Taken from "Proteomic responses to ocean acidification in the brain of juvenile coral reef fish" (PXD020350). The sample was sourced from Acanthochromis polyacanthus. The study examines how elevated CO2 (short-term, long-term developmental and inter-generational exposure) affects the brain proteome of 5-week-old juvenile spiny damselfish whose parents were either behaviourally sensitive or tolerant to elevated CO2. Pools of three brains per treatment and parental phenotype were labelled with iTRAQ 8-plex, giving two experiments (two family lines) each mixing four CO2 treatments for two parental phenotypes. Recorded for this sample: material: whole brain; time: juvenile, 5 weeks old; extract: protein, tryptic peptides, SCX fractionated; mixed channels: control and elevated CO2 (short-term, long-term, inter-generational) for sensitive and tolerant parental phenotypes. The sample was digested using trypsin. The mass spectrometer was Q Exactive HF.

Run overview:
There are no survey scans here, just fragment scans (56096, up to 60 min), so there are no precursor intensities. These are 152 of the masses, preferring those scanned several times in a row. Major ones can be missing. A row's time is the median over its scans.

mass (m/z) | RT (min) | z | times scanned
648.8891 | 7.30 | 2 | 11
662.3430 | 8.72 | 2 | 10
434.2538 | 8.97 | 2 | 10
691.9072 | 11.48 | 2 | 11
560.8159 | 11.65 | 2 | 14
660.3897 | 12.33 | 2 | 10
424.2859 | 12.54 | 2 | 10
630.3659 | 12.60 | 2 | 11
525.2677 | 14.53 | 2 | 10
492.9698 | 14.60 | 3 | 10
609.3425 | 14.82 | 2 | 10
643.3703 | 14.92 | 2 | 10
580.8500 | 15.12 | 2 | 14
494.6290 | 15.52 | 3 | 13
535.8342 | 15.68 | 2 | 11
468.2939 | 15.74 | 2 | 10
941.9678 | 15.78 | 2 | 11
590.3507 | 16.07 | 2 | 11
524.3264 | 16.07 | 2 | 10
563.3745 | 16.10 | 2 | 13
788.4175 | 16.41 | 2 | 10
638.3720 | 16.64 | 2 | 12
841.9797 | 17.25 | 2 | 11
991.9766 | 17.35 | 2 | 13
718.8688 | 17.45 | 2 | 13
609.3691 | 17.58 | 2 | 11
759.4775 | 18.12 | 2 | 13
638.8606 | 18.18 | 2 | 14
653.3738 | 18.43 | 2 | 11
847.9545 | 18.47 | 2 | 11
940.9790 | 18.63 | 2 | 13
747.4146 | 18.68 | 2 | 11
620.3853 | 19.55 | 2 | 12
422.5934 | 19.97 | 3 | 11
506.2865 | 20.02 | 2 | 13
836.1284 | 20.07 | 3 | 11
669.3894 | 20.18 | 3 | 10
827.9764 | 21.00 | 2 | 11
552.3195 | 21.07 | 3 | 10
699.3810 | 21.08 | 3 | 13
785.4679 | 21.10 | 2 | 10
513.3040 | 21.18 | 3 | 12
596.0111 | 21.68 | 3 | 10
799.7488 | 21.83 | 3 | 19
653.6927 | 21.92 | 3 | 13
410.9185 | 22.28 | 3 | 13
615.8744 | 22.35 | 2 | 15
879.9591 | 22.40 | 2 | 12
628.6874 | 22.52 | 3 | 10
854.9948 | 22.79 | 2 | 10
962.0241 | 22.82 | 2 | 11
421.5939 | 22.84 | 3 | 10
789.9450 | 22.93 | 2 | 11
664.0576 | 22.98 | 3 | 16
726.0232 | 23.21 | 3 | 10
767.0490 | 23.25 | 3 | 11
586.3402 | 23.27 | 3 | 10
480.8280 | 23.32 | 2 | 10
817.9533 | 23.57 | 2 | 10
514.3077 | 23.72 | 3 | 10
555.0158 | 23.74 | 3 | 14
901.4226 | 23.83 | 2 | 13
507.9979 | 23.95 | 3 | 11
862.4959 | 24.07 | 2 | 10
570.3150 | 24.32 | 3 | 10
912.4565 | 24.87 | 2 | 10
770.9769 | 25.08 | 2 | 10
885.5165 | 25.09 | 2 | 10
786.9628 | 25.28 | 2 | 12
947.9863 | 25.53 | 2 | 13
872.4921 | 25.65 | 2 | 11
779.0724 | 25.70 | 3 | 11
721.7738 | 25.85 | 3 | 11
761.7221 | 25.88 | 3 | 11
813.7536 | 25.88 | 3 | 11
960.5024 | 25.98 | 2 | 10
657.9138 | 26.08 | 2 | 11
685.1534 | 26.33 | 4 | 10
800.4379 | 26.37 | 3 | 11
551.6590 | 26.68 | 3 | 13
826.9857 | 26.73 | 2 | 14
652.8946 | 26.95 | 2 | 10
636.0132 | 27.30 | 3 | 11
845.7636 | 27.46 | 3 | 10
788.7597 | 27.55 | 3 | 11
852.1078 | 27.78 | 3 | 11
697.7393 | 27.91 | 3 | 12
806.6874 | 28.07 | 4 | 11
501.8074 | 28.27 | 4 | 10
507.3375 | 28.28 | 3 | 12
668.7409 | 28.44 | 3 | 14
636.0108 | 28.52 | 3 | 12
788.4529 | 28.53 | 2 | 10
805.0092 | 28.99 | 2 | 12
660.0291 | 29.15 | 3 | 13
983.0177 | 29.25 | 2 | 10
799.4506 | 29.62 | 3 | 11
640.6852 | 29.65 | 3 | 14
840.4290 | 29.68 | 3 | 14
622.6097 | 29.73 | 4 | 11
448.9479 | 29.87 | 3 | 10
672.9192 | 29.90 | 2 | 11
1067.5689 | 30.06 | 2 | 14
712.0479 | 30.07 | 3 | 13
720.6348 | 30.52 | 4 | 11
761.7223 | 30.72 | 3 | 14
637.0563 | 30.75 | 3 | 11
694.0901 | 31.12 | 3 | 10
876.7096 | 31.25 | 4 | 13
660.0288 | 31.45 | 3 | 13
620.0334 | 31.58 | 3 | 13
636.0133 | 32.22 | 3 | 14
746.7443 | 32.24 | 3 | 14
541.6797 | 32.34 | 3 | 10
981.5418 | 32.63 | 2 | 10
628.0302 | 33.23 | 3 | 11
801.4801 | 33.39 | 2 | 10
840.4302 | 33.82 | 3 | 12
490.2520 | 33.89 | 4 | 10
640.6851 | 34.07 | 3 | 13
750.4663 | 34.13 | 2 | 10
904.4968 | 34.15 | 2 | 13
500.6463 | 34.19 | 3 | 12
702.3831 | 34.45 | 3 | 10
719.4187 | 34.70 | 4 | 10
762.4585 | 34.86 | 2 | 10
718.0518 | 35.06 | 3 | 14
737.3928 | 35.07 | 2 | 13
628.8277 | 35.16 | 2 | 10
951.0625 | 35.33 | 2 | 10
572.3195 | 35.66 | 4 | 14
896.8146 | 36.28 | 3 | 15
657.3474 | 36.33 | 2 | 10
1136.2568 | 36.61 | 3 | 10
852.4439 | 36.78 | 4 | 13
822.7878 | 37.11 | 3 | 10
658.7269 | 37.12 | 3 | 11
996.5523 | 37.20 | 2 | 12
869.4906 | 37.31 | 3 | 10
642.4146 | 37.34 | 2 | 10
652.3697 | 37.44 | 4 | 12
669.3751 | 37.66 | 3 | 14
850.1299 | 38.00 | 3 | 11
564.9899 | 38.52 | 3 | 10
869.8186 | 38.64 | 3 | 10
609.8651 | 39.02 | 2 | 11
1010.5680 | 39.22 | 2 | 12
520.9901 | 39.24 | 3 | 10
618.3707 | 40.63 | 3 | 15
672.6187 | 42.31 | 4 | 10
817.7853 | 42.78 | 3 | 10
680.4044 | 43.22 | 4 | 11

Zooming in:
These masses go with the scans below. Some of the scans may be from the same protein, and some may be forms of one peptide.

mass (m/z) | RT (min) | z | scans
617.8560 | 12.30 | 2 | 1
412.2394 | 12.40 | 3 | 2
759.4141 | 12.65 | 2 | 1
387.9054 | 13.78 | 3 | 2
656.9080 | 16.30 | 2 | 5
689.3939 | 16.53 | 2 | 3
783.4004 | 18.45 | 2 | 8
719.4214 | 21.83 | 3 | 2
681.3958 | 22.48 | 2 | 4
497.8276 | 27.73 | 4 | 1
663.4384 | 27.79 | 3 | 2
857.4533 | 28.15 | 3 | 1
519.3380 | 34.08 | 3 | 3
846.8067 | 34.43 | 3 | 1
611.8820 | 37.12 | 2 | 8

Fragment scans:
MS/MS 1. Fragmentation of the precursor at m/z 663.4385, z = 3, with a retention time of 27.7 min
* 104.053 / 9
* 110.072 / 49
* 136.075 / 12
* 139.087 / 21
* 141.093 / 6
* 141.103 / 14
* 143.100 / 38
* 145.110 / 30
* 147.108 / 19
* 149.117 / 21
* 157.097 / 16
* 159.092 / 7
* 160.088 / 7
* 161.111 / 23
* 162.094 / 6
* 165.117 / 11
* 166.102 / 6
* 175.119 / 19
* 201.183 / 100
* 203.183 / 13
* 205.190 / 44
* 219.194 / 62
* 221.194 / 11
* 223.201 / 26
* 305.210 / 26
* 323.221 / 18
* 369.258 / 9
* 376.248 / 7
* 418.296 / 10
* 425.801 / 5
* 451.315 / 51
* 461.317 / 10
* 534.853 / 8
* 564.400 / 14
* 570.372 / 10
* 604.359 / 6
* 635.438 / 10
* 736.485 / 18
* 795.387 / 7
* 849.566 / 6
Interpretation: (itraq8)-K(itraq8)IAFAITAIK(itraq8)
Confidence: 0.99
From: Small ribosomal subunit protein uS13 (A0A3Q1EF65)
Assignments:
* 451.315 = y1
* 564.400 = y2
* 635.438 = y3
* 736.485 = y4
* 849.566 = y5
* 369.258 = b1++
* 425.801 = b2++
* 461.317 = b3++
* 534.853 = b4++
* 570.372 = b5++
* 305.210 = whole tag

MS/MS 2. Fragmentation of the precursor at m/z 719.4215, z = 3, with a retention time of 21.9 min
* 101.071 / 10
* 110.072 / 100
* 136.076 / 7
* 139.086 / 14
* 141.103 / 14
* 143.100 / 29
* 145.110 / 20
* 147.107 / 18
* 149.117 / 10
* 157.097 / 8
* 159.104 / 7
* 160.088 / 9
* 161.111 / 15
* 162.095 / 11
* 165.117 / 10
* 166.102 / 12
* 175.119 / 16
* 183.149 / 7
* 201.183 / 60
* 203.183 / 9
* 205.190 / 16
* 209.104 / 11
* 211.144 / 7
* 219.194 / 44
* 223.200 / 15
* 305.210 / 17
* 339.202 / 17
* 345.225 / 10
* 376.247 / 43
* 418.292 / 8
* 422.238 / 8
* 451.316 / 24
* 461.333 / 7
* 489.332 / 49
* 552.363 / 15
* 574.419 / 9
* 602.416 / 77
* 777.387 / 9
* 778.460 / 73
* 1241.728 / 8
Interpretation: (itraq8)-ALIPLQTEAHPETK(itraq8)
Confidence: 0.99
From: Leucine rich repeat containing 7 (A0A3Q1GI53)
Assignments:
* 451.316 = y1
* 552.363 = y2
* 778.460 = y4
* 376.247 = b1
* 489.332 = b2
* 602.416 = b3
* 1241.728 = b9
* 461.333 = a2
* 574.419 = a3
* 183.149 = IP-CO internal
* 209.104 = AH internal
* 211.144 = IP internal
* 339.202 = PLQ internal
* 101.071 = imm(Q)
* 110.072 = imm(H)
* 305.210 = whole tag

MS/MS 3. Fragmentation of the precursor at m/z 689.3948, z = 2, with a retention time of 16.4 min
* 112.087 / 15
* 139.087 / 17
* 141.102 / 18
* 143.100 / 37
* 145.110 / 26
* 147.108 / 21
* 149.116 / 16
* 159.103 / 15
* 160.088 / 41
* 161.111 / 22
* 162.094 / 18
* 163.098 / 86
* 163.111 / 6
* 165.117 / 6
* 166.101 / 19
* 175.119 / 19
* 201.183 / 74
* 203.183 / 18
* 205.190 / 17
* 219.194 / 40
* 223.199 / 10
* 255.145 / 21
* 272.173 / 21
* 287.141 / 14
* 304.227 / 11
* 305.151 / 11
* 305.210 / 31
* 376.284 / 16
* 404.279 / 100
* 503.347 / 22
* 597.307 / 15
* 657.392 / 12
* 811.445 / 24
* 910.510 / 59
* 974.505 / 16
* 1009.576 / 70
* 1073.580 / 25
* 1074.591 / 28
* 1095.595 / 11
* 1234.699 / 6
Interpretation: (itraq8)-VVTIM(ox)QNPR
Confidence: 0.99
From: Small ribosomal subunit protein uS13 (A0A3Q1EF65)
Assignments:
* 175.119 = y1
* 272.173 = y2
* 974.505 = y8
* 404.279 = b1
* 503.347 = b2
* 255.145 = y2-NH3
* 597.307 = y5-CH4SO
* 811.445 = y7-CH4SO
* 910.510 = y8-CH4SO
* 376.284 = a1
* 657.392 = precursor-CH4SO++
* 112.087 = imm(R-NH3)
* 305.210 = whole tag

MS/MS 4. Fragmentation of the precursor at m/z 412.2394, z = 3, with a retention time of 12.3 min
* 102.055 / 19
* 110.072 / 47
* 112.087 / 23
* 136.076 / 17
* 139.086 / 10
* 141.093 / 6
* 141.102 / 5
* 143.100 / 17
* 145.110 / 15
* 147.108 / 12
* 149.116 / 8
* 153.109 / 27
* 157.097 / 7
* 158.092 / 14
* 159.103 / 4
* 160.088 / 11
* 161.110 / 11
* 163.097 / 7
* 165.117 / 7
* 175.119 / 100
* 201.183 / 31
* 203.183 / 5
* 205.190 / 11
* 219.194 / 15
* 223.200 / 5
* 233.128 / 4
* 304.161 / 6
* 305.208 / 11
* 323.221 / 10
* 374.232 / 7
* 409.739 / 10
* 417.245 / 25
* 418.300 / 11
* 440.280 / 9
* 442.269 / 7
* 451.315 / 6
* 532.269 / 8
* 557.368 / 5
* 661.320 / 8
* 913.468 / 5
Interpretation: (itraq8)-LREDLER
Confidence: 0.98
From: Small ribosomal subunit protein uS13 (A0A3Q1EF65)
Assignments:
* 175.119 = y1
* 304.161 = y2
* 417.245 = y3
* 532.269 = y4
* 661.320 = y5
* 418.300 = b1
* 409.739 = b4++
* 158.092 = y1-NH3
* 557.368 = b2-NH3
* 102.055 = imm(E)
* 112.087 = imm(R-NH3)

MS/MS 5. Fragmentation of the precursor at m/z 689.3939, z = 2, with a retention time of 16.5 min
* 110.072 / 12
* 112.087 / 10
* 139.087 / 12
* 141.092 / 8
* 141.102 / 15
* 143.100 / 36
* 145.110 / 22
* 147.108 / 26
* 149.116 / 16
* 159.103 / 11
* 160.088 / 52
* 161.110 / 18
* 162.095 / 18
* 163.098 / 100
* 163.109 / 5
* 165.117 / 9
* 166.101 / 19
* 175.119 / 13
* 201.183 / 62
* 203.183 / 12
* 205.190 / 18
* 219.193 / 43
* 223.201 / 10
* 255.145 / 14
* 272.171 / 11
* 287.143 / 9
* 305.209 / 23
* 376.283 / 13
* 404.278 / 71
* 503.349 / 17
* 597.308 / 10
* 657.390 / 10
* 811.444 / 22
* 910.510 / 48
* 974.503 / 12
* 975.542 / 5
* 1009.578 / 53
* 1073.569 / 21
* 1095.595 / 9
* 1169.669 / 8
Same precursor as scan 3 and at about the same time. Shared peaks include that scan's b1, b2, y1, y2 and y8.
Interpretation: (itraq8)-VVTIM(ox)QNPR
Confidence: 0.99
From: Small ribosomal subunit protein uS13 (A0A3Q1EF65)
Assignments:
* 175.119 = y1
* 272.171 = y2
* 974.503 = y8
* 404.278 = b1
* 503.349 = b2
* 255.145 = y2-NH3
* 597.308 = y5-CH4SO
* 811.444 = y7-CH4SO
* 910.510 = y8-CH4SO
* 975.542 = b6-NH3
* 376.283 = a1
* 657.390 = precursor-CH4SO++
* 112.087 = imm(R-NH3)

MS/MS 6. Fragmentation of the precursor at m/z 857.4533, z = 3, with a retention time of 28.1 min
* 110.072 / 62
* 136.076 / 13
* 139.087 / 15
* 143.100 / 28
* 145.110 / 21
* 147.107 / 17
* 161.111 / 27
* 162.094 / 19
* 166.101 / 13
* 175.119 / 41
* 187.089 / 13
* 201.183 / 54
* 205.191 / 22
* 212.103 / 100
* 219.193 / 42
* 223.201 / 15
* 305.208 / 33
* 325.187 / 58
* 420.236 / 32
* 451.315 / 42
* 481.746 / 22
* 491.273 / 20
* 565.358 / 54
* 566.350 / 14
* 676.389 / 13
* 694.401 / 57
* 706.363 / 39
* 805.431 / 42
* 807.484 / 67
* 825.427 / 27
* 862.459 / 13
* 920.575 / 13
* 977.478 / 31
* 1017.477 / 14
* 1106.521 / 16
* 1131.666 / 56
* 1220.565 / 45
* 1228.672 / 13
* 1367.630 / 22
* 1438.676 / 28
Interpretation: no peptide assigned
Several fragments fit a peptide of similar m/z: (itraq8)-DATNVGDEGGFAPNILENK(itraq8) (3+), giving y1 451.315, b2 491.273, y2 565.358, y3 694.401, b4 706.363, b5 805.431, y4 807.484, b6 862.459, y5 920.575, b7 977.478, b8 1106.521, y7 1131.666, b10 1220.565, b11 1367.630, b12 1438.676

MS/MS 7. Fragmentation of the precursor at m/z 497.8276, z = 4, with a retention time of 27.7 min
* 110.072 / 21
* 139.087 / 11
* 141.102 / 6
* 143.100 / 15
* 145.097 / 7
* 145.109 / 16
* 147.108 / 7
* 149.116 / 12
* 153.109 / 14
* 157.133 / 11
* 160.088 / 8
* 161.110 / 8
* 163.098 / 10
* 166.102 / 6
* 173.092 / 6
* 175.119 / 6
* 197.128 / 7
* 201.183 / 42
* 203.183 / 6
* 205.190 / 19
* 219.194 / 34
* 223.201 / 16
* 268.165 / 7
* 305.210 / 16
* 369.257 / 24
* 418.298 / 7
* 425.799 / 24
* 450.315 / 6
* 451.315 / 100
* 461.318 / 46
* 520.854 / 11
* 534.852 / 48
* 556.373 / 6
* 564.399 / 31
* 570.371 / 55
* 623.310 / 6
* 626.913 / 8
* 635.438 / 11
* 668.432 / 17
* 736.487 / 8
Same neutral mass as scan 1, in a different charge state and at about the same time. The peaks in common include scan 1's b2++, b3++, b4++, b5++, y1, y2, y3 and y4.
Interpretation: (itraq8)-K(itraq8)IAFAITAIK(itraq8)
Confidence: 0.90
From: Small ribosomal subunit protein uS13 (A0A3Q1EF65)
Assignments:
* 451.315 = y1
* 564.399 = y2
* 635.438 = y3
* 736.487 = y4
* 369.257 = b1++
* 425.799 = b2++
* 461.318 = b3++
* 534.852 = b4++
* 570.371 = b5++
* 626.913 = b6++
* 668.432 = b7-H2O++
* 145.097 = TA-CO internal
* 173.092 = TA internal
* 305.210 = whole tag

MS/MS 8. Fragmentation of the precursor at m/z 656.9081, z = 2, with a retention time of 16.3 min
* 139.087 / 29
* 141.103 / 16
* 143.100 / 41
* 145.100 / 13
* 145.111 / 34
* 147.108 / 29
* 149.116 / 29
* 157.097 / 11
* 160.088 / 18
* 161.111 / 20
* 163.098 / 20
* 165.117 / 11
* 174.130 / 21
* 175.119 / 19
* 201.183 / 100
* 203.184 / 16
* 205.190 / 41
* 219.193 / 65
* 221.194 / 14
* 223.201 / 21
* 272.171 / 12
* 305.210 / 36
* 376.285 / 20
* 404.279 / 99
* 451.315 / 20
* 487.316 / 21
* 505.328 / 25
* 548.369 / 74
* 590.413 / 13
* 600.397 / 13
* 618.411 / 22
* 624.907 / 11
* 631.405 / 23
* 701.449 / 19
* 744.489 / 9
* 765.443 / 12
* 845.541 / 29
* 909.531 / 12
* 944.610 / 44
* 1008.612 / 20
Interpretation: not identified

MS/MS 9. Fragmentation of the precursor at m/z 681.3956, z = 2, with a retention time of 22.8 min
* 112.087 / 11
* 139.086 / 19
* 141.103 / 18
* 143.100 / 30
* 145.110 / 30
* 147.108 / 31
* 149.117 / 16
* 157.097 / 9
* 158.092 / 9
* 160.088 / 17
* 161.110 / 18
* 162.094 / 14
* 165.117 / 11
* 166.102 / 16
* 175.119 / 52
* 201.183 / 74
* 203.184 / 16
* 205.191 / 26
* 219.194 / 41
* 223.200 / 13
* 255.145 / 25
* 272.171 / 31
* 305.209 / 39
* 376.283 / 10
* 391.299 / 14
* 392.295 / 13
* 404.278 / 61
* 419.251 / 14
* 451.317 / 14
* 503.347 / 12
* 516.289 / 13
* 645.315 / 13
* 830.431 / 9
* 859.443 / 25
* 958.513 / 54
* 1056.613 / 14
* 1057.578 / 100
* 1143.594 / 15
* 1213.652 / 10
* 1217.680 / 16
Against scan 5, this peptide measures about 16.00 Da lighter. Shared peaks include that scan's b1, b2, y1 and y2. Shifted by that mass: that scan's y8 to 958.513.
Interpretation: (itraq8)-VVTIMQNPR
Confidence: 0.99
From: Small ribosomal subunit protein uS13 (A0A3Q1EF65)
Assignments:
* 175.119 = y1
* 272.171 = y2
* 645.315 = y5
* 859.443 = y7
* 958.513 = y8
* 404.278 = b1
* 503.347 = b2
* 158.092 = y1-NH3
* 255.145 = y2-NH3
* 376.283 = a1
* 112.087 = imm(R-NH3)
* 305.209 = whole tag

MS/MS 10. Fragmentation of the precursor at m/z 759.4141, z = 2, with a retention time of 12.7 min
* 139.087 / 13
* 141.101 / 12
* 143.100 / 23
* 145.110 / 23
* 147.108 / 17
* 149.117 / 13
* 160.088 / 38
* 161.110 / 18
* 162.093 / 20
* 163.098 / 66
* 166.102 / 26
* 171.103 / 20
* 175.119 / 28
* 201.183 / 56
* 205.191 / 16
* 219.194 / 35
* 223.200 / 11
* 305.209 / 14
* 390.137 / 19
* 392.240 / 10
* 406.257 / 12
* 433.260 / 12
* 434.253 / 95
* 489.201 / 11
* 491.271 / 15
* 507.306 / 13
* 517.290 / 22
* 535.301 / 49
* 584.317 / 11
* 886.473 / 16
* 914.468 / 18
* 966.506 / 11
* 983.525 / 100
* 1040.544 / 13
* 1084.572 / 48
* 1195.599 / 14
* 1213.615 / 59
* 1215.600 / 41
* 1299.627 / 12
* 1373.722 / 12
Interpretation: (itraq8)-ETPPSGTLQQR
Confidence: 0.90
From: Leucine rich repeat containing 7 (A0A3Q1GI53)
Assignments:
* 175.119 = y1
* 886.473 = y8
* 983.525 = y9
* 1084.572 = y10
* 434.253 = b1
* 535.301 = b2
* 966.506 = y9-NH3
* 517.290 = b2-H2O
* 406.257 = a1
* 507.306 = a2
* 305.209 = whole tag

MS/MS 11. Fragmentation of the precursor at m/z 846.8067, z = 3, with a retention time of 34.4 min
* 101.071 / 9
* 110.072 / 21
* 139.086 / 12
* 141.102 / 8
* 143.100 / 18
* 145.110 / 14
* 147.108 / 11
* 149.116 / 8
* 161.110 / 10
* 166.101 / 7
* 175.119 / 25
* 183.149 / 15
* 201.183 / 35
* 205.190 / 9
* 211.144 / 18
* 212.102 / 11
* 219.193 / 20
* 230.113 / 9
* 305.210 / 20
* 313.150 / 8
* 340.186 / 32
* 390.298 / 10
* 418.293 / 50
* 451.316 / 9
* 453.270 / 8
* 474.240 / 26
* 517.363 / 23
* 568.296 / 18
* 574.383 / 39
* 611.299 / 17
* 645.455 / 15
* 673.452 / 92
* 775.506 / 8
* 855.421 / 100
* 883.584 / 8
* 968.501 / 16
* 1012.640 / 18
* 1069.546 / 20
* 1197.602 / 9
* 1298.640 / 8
Interpretation: (itraq8)-IVGVPLELDTQTLPFHGNQR
Confidence: 0.99
From: Leucine rich repeat containing 7 (A0A3Q1GI53)
Assignments:
* 175.119 = y1
* 474.240 = y4
* 611.299 = y5
* 855.421 = y7
* 968.501 = y8
* 1069.546 = y9
* 1197.602 = y10
* 1298.640 = y11
* 418.293 = b1
* 517.363 = b2
* 574.383 = b3
* 673.452 = b4
* 883.584 = b6
* 1012.640 = b7
* 390.298 = a1
* 645.455 = a4
* 183.149 = PL-CO internal
* 211.144 = PL internal
* 212.102 = TQ-H2O internal
* 230.113 = TQ internal
* 340.186 = PLE internal
* 453.270 = PLEL internal
* 568.296 = PLELD internal
* 101.071 = imm(Q)
* 110.072 = imm(H)
* 305.210 = whole tag

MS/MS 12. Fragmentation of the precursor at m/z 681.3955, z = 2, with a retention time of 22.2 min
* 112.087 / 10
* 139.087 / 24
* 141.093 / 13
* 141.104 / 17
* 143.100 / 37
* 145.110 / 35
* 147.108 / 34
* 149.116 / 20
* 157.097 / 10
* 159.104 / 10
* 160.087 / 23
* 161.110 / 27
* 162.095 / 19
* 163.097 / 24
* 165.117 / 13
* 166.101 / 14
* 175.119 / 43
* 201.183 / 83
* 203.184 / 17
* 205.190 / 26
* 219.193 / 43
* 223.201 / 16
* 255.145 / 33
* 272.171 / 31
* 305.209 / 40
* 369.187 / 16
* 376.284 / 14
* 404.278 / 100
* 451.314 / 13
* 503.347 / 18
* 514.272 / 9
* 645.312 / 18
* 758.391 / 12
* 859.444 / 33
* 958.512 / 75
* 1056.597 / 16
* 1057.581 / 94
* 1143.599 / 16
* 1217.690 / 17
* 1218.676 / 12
Same precursor as scan 9. Recurring here: scan 9's b1, b2, y1, y2, y5, y7 and y8.
Interpretation: (itraq8)-VVTIMQNPR
Confidence: 0.99
From: Small ribosomal subunit protein uS13 (A0A3Q1EF65)
Assignments:
* 175.119 = y1
* 272.171 = y2
* 514.272 = y4
* 645.312 = y5
* 758.391 = y6
* 859.444 = y7
* 958.512 = y8
* 404.278 = b1
* 503.347 = b2
* 255.145 = y2-NH3
* 369.187 = y3-NH3
* 376.284 = a1
* 112.087 = imm(R-NH3)
* 305.209 = whole tag

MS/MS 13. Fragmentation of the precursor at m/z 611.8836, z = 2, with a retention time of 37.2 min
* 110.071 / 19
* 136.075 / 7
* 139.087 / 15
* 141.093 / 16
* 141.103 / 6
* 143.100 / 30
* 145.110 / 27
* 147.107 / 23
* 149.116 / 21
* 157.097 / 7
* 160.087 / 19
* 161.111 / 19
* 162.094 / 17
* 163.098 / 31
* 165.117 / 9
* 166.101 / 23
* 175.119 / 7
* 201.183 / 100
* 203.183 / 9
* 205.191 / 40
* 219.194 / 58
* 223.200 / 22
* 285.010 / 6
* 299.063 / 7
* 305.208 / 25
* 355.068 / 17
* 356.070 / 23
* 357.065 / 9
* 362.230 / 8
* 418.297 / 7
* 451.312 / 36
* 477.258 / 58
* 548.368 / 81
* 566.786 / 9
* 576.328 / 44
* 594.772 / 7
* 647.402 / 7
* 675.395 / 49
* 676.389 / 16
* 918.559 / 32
Interpretation: not identified

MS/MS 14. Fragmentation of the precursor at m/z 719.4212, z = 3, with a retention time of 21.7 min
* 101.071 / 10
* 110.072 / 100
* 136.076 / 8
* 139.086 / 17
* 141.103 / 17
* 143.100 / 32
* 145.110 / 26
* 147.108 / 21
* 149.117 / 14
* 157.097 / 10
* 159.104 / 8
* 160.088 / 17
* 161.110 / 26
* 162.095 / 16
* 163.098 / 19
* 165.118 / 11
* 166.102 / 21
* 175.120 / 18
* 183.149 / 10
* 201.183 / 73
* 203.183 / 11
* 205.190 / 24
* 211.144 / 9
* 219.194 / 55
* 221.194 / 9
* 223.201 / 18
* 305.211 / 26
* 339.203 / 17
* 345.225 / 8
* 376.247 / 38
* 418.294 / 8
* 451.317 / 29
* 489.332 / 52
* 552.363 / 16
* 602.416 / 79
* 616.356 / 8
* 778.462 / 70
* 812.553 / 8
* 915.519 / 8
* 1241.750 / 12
Same precursor as scan 2 and at about the same time. The peaks in common include scan 2's b1, b2, b3, y1, y2 and y4.
Interpretation: (itraq8)-ALIPLQTEAHPETK(itraq8)
Confidence: 0.99
From: Leucine rich repeat containing 7 (A0A3Q1GI53)
Assignments:
* 451.317 = y1
* 552.363 = y2
* 778.462 = y4
* 915.519 = y5
* 376.247 = b1
* 489.332 = b2
* 602.416 = b3
* 812.553 = b5
* 183.149 = IP-CO internal
* 211.144 = IP internal
* 339.203 = PLQ internal
* 101.071 = imm(Q)
* 110.072 = imm(H)
* 305.211 = whole tag

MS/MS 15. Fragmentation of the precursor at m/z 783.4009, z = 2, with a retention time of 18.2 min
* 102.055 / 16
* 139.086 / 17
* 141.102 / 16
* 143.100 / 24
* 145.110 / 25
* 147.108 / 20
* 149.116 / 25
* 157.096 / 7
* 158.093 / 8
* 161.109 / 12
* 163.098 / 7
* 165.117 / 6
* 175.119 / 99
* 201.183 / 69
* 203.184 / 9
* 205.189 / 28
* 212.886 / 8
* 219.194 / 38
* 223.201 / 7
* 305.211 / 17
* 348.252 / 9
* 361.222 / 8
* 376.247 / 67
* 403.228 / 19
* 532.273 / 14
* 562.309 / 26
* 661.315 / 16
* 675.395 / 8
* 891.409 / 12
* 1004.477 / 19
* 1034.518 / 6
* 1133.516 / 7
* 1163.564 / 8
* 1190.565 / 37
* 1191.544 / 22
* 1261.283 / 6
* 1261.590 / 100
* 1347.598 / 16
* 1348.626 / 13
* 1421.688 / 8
Interpretation: (itraq8)-AGELTEEEVER
Confidence: 0.99
From: Small ribosomal subunit protein uS13 (A0A3Q1EF65)
Assignments:
* 175.119 = y1
* 403.228 = y3
* 532.273 = y4
* 661.315 = y5
* 891.409 = y7
* 1004.477 = y8
* 1133.516 = y9
* 1190.565 = y10
* 376.247 = b1
* 562.309 = b3
* 675.395 = b4
* 1034.518 = b7
* 1163.564 = b8
* 158.093 = y1-NH3
* 348.252 = a1
* 102.055 = imm(E)
* 305.211 = whole tag

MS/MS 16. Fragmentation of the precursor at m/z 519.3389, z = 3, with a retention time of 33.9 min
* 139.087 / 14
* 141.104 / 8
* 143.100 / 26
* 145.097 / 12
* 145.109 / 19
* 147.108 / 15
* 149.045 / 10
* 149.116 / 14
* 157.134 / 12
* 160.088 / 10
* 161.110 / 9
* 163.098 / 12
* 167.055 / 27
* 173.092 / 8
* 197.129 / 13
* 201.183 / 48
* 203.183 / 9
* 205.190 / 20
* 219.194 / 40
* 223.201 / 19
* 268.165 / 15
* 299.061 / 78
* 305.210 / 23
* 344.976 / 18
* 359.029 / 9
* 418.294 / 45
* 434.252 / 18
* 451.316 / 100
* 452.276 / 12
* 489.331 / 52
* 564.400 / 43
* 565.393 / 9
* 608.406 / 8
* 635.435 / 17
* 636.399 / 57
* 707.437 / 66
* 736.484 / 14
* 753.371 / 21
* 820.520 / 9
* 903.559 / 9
Compared with scan 7, the neutral mass is about 432.29 Da lighter. Recurring here: that scan's y1, y2, y3 and y4.
Interpretation: (itraq8)-IAFAITAIK(itraq8)
Confidence: 0.99
From: Small ribosomal subunit protein uS13 (A0A3Q1EF65)
Assignments:
* 451.316 = y1
* 564.400 = y2
* 635.435 = y3
* 736.484 = y4
* 418.294 = b1
* 489.331 = b2
* 636.399 = b3
* 707.437 = b4
* 820.520 = b5
* 903.559 = b6-H2O
* 608.406 = a3
* 145.097 = TA-CO internal
* 173.092 = TA internal
* 305.210 = whole tag

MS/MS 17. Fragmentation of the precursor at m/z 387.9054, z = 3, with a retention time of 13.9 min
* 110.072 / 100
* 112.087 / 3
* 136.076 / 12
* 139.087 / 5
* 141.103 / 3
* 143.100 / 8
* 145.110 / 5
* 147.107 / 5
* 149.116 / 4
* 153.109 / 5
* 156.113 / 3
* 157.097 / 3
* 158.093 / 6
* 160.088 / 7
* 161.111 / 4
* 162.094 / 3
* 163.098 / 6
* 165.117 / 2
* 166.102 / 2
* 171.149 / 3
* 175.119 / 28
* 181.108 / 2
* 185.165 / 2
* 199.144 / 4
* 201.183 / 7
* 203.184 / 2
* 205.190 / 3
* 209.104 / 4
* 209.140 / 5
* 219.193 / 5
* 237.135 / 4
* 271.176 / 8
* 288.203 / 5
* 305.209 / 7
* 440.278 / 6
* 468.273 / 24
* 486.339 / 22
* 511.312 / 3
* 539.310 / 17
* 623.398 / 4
Interpretation: (itraq8)-YAHVVLR
Confidence: 0.99
From: Small ribosomal subunit protein uS13 (A0A3Q1EF65)
Assignments:
* 175.119 = y1
* 288.203 = y2
* 486.339 = y4
* 623.398 = y5
* 468.273 = b1
* 539.310 = b2
* 158.093 = y1-NH3
* 271.176 = y2-NH3
* 440.278 = a1
* 511.312 = a2
* 171.149 = VV-CO internal
* 181.108 = AH-CO internal
* 199.144 = VV internal
* 209.104 = AH internal
* 209.140 = HV-CO internal
* 237.135 = HV internal
* 110.072 = imm(H)
* 112.087 = imm(R-NH3)
* 136.076 = imm(Y)
* 305.209 = whole tag

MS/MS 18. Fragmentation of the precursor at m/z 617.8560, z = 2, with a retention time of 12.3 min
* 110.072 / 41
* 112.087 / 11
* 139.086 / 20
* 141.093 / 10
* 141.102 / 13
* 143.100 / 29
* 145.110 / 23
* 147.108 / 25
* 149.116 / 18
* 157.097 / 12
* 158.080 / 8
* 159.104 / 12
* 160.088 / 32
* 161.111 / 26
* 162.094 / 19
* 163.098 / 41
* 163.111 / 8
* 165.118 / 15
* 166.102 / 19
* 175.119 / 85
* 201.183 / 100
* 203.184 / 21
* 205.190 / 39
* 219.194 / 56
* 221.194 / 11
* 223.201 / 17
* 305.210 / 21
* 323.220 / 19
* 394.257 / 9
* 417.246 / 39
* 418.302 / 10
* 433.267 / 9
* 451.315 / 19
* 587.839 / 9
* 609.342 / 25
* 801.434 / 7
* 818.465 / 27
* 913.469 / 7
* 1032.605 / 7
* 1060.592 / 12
Interpretation: (itraq8)-LERDLER
Confidence: 0.45
Close rivals: (itraq8)-LREDLER (confidence 0.15)
Assignments for the leading candidate:
* 175.119 = y1
* 417.246 = y3
* 418.302 = b1
* 818.465 = b4
* 1060.592 = b6
* 801.434 = b4-NH3
* 1032.605 = a6
* 609.342 = precursor-NH3++
* 112.087 = imm(R-NH3)
* 305.210 = whole tag

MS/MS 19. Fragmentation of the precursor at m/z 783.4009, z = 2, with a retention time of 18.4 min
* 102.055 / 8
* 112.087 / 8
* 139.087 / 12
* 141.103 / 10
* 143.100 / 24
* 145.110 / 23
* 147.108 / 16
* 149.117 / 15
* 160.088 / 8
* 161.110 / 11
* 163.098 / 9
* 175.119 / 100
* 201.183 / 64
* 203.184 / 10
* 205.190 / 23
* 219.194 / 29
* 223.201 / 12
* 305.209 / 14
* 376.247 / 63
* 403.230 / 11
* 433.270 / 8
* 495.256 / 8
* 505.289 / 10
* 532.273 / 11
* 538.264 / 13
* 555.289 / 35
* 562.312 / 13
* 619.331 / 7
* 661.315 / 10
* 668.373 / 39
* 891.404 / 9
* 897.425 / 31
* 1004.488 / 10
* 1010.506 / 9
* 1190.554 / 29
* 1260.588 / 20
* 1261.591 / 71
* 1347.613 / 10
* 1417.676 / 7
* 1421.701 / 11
The same precursor as scan 15 and at about the same time. Shared peaks include scan 15's b3, y1, y3, y4, y5, y7, y8 and y10.
Interpretation: (itraq8)-AGELTEEEVER
Confidence: 0.99
From: Small ribosomal subunit protein uS13 (A0A3Q1EF65)
Assignments:
* 175.119 = y1
* 403.230 = y3
* 532.273 = y4
* 661.315 = y5
* 891.404 = y7
* 1004.488 = y8
* 1190.554 = y10
* 376.247 = b1
* 433.270 = b2
* 562.312 = b3
* 102.055 = imm(E)
* 112.087 = imm(R-NH3)
Likely interfering peptide: (itraq8)-AENYDIPPADR (2+), giving b2 505.289, y5 555.289, b3 619.331, y6 668.373, b5 897.425, b6 1010.506

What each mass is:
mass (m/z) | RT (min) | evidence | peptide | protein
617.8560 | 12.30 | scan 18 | (itraq8)-LERDLER (only a guess) | -
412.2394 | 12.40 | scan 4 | (itraq8)-LREDLER | Small ribosomal subunit protein uS13 (A0A3Q1EF65)
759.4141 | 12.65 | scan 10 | (itraq8)-ETPPSGTLQQR | Leucine rich repeat containing 7 (A0A3Q1GI53)
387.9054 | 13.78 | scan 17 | (itraq8)-YAHVVLR | Small ribosomal subunit protein uS13 (A0A3Q1EF65)
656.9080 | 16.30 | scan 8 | unassigned | -
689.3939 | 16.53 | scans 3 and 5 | (itraq8)-VVTIM(ox)QNPR | Small ribosomal subunit protein uS13 (A0A3Q1EF65)
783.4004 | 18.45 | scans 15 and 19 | (itraq8)-AGELTEEEVER | Small ribosomal subunit protein uS13 (A0A3Q1EF65)
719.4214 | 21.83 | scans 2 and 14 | (itraq8)-ALIPLQTEAHPETK(itraq8) | Leucine rich repeat containing 7 (A0A3Q1GI53)
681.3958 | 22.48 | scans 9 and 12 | (itraq8)-VVTIMQNPR | Small ribosomal subunit protein uS13 (A0A3Q1EF65)
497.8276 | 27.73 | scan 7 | (itraq8)-K(itraq8)IAFAITAIK(itraq8) | Small ribosomal subunit protein uS13 (A0A3Q1EF65)
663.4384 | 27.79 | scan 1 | (itraq8)-K(itraq8)IAFAITAIK(itraq8) | Small ribosomal subunit protein uS13 (A0A3Q1EF65)
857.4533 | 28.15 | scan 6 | unassigned | -
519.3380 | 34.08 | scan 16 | (itraq8)-IAFAITAIK(itraq8) | Small ribosomal subunit protein uS13 (A0A3Q1EF65)
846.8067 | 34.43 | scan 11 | (itraq8)-IVGVPLELDTQTLPFHGNQR | Leucine rich repeat containing 7 (A0A3Q1GI53)
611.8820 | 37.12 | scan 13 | unassigned | -

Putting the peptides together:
- Scans 1, 3, 4, 5, 7, 9, 12, 15, 16, 17 and 19: 6 peptides of Small ribosomal subunit protein uS13 (A0A3Q1EF65). These scans cover residues 25-34, 40-46, 56-75 and 107-113 of its 152 residues.
- Scans 2, 10, 11 and 14: 3 peptides of Leucine rich repeat containing 7 (A0A3Q1GI53). These scans cover residues 424-437, 741-751 and 816-835 of its 1593 residues.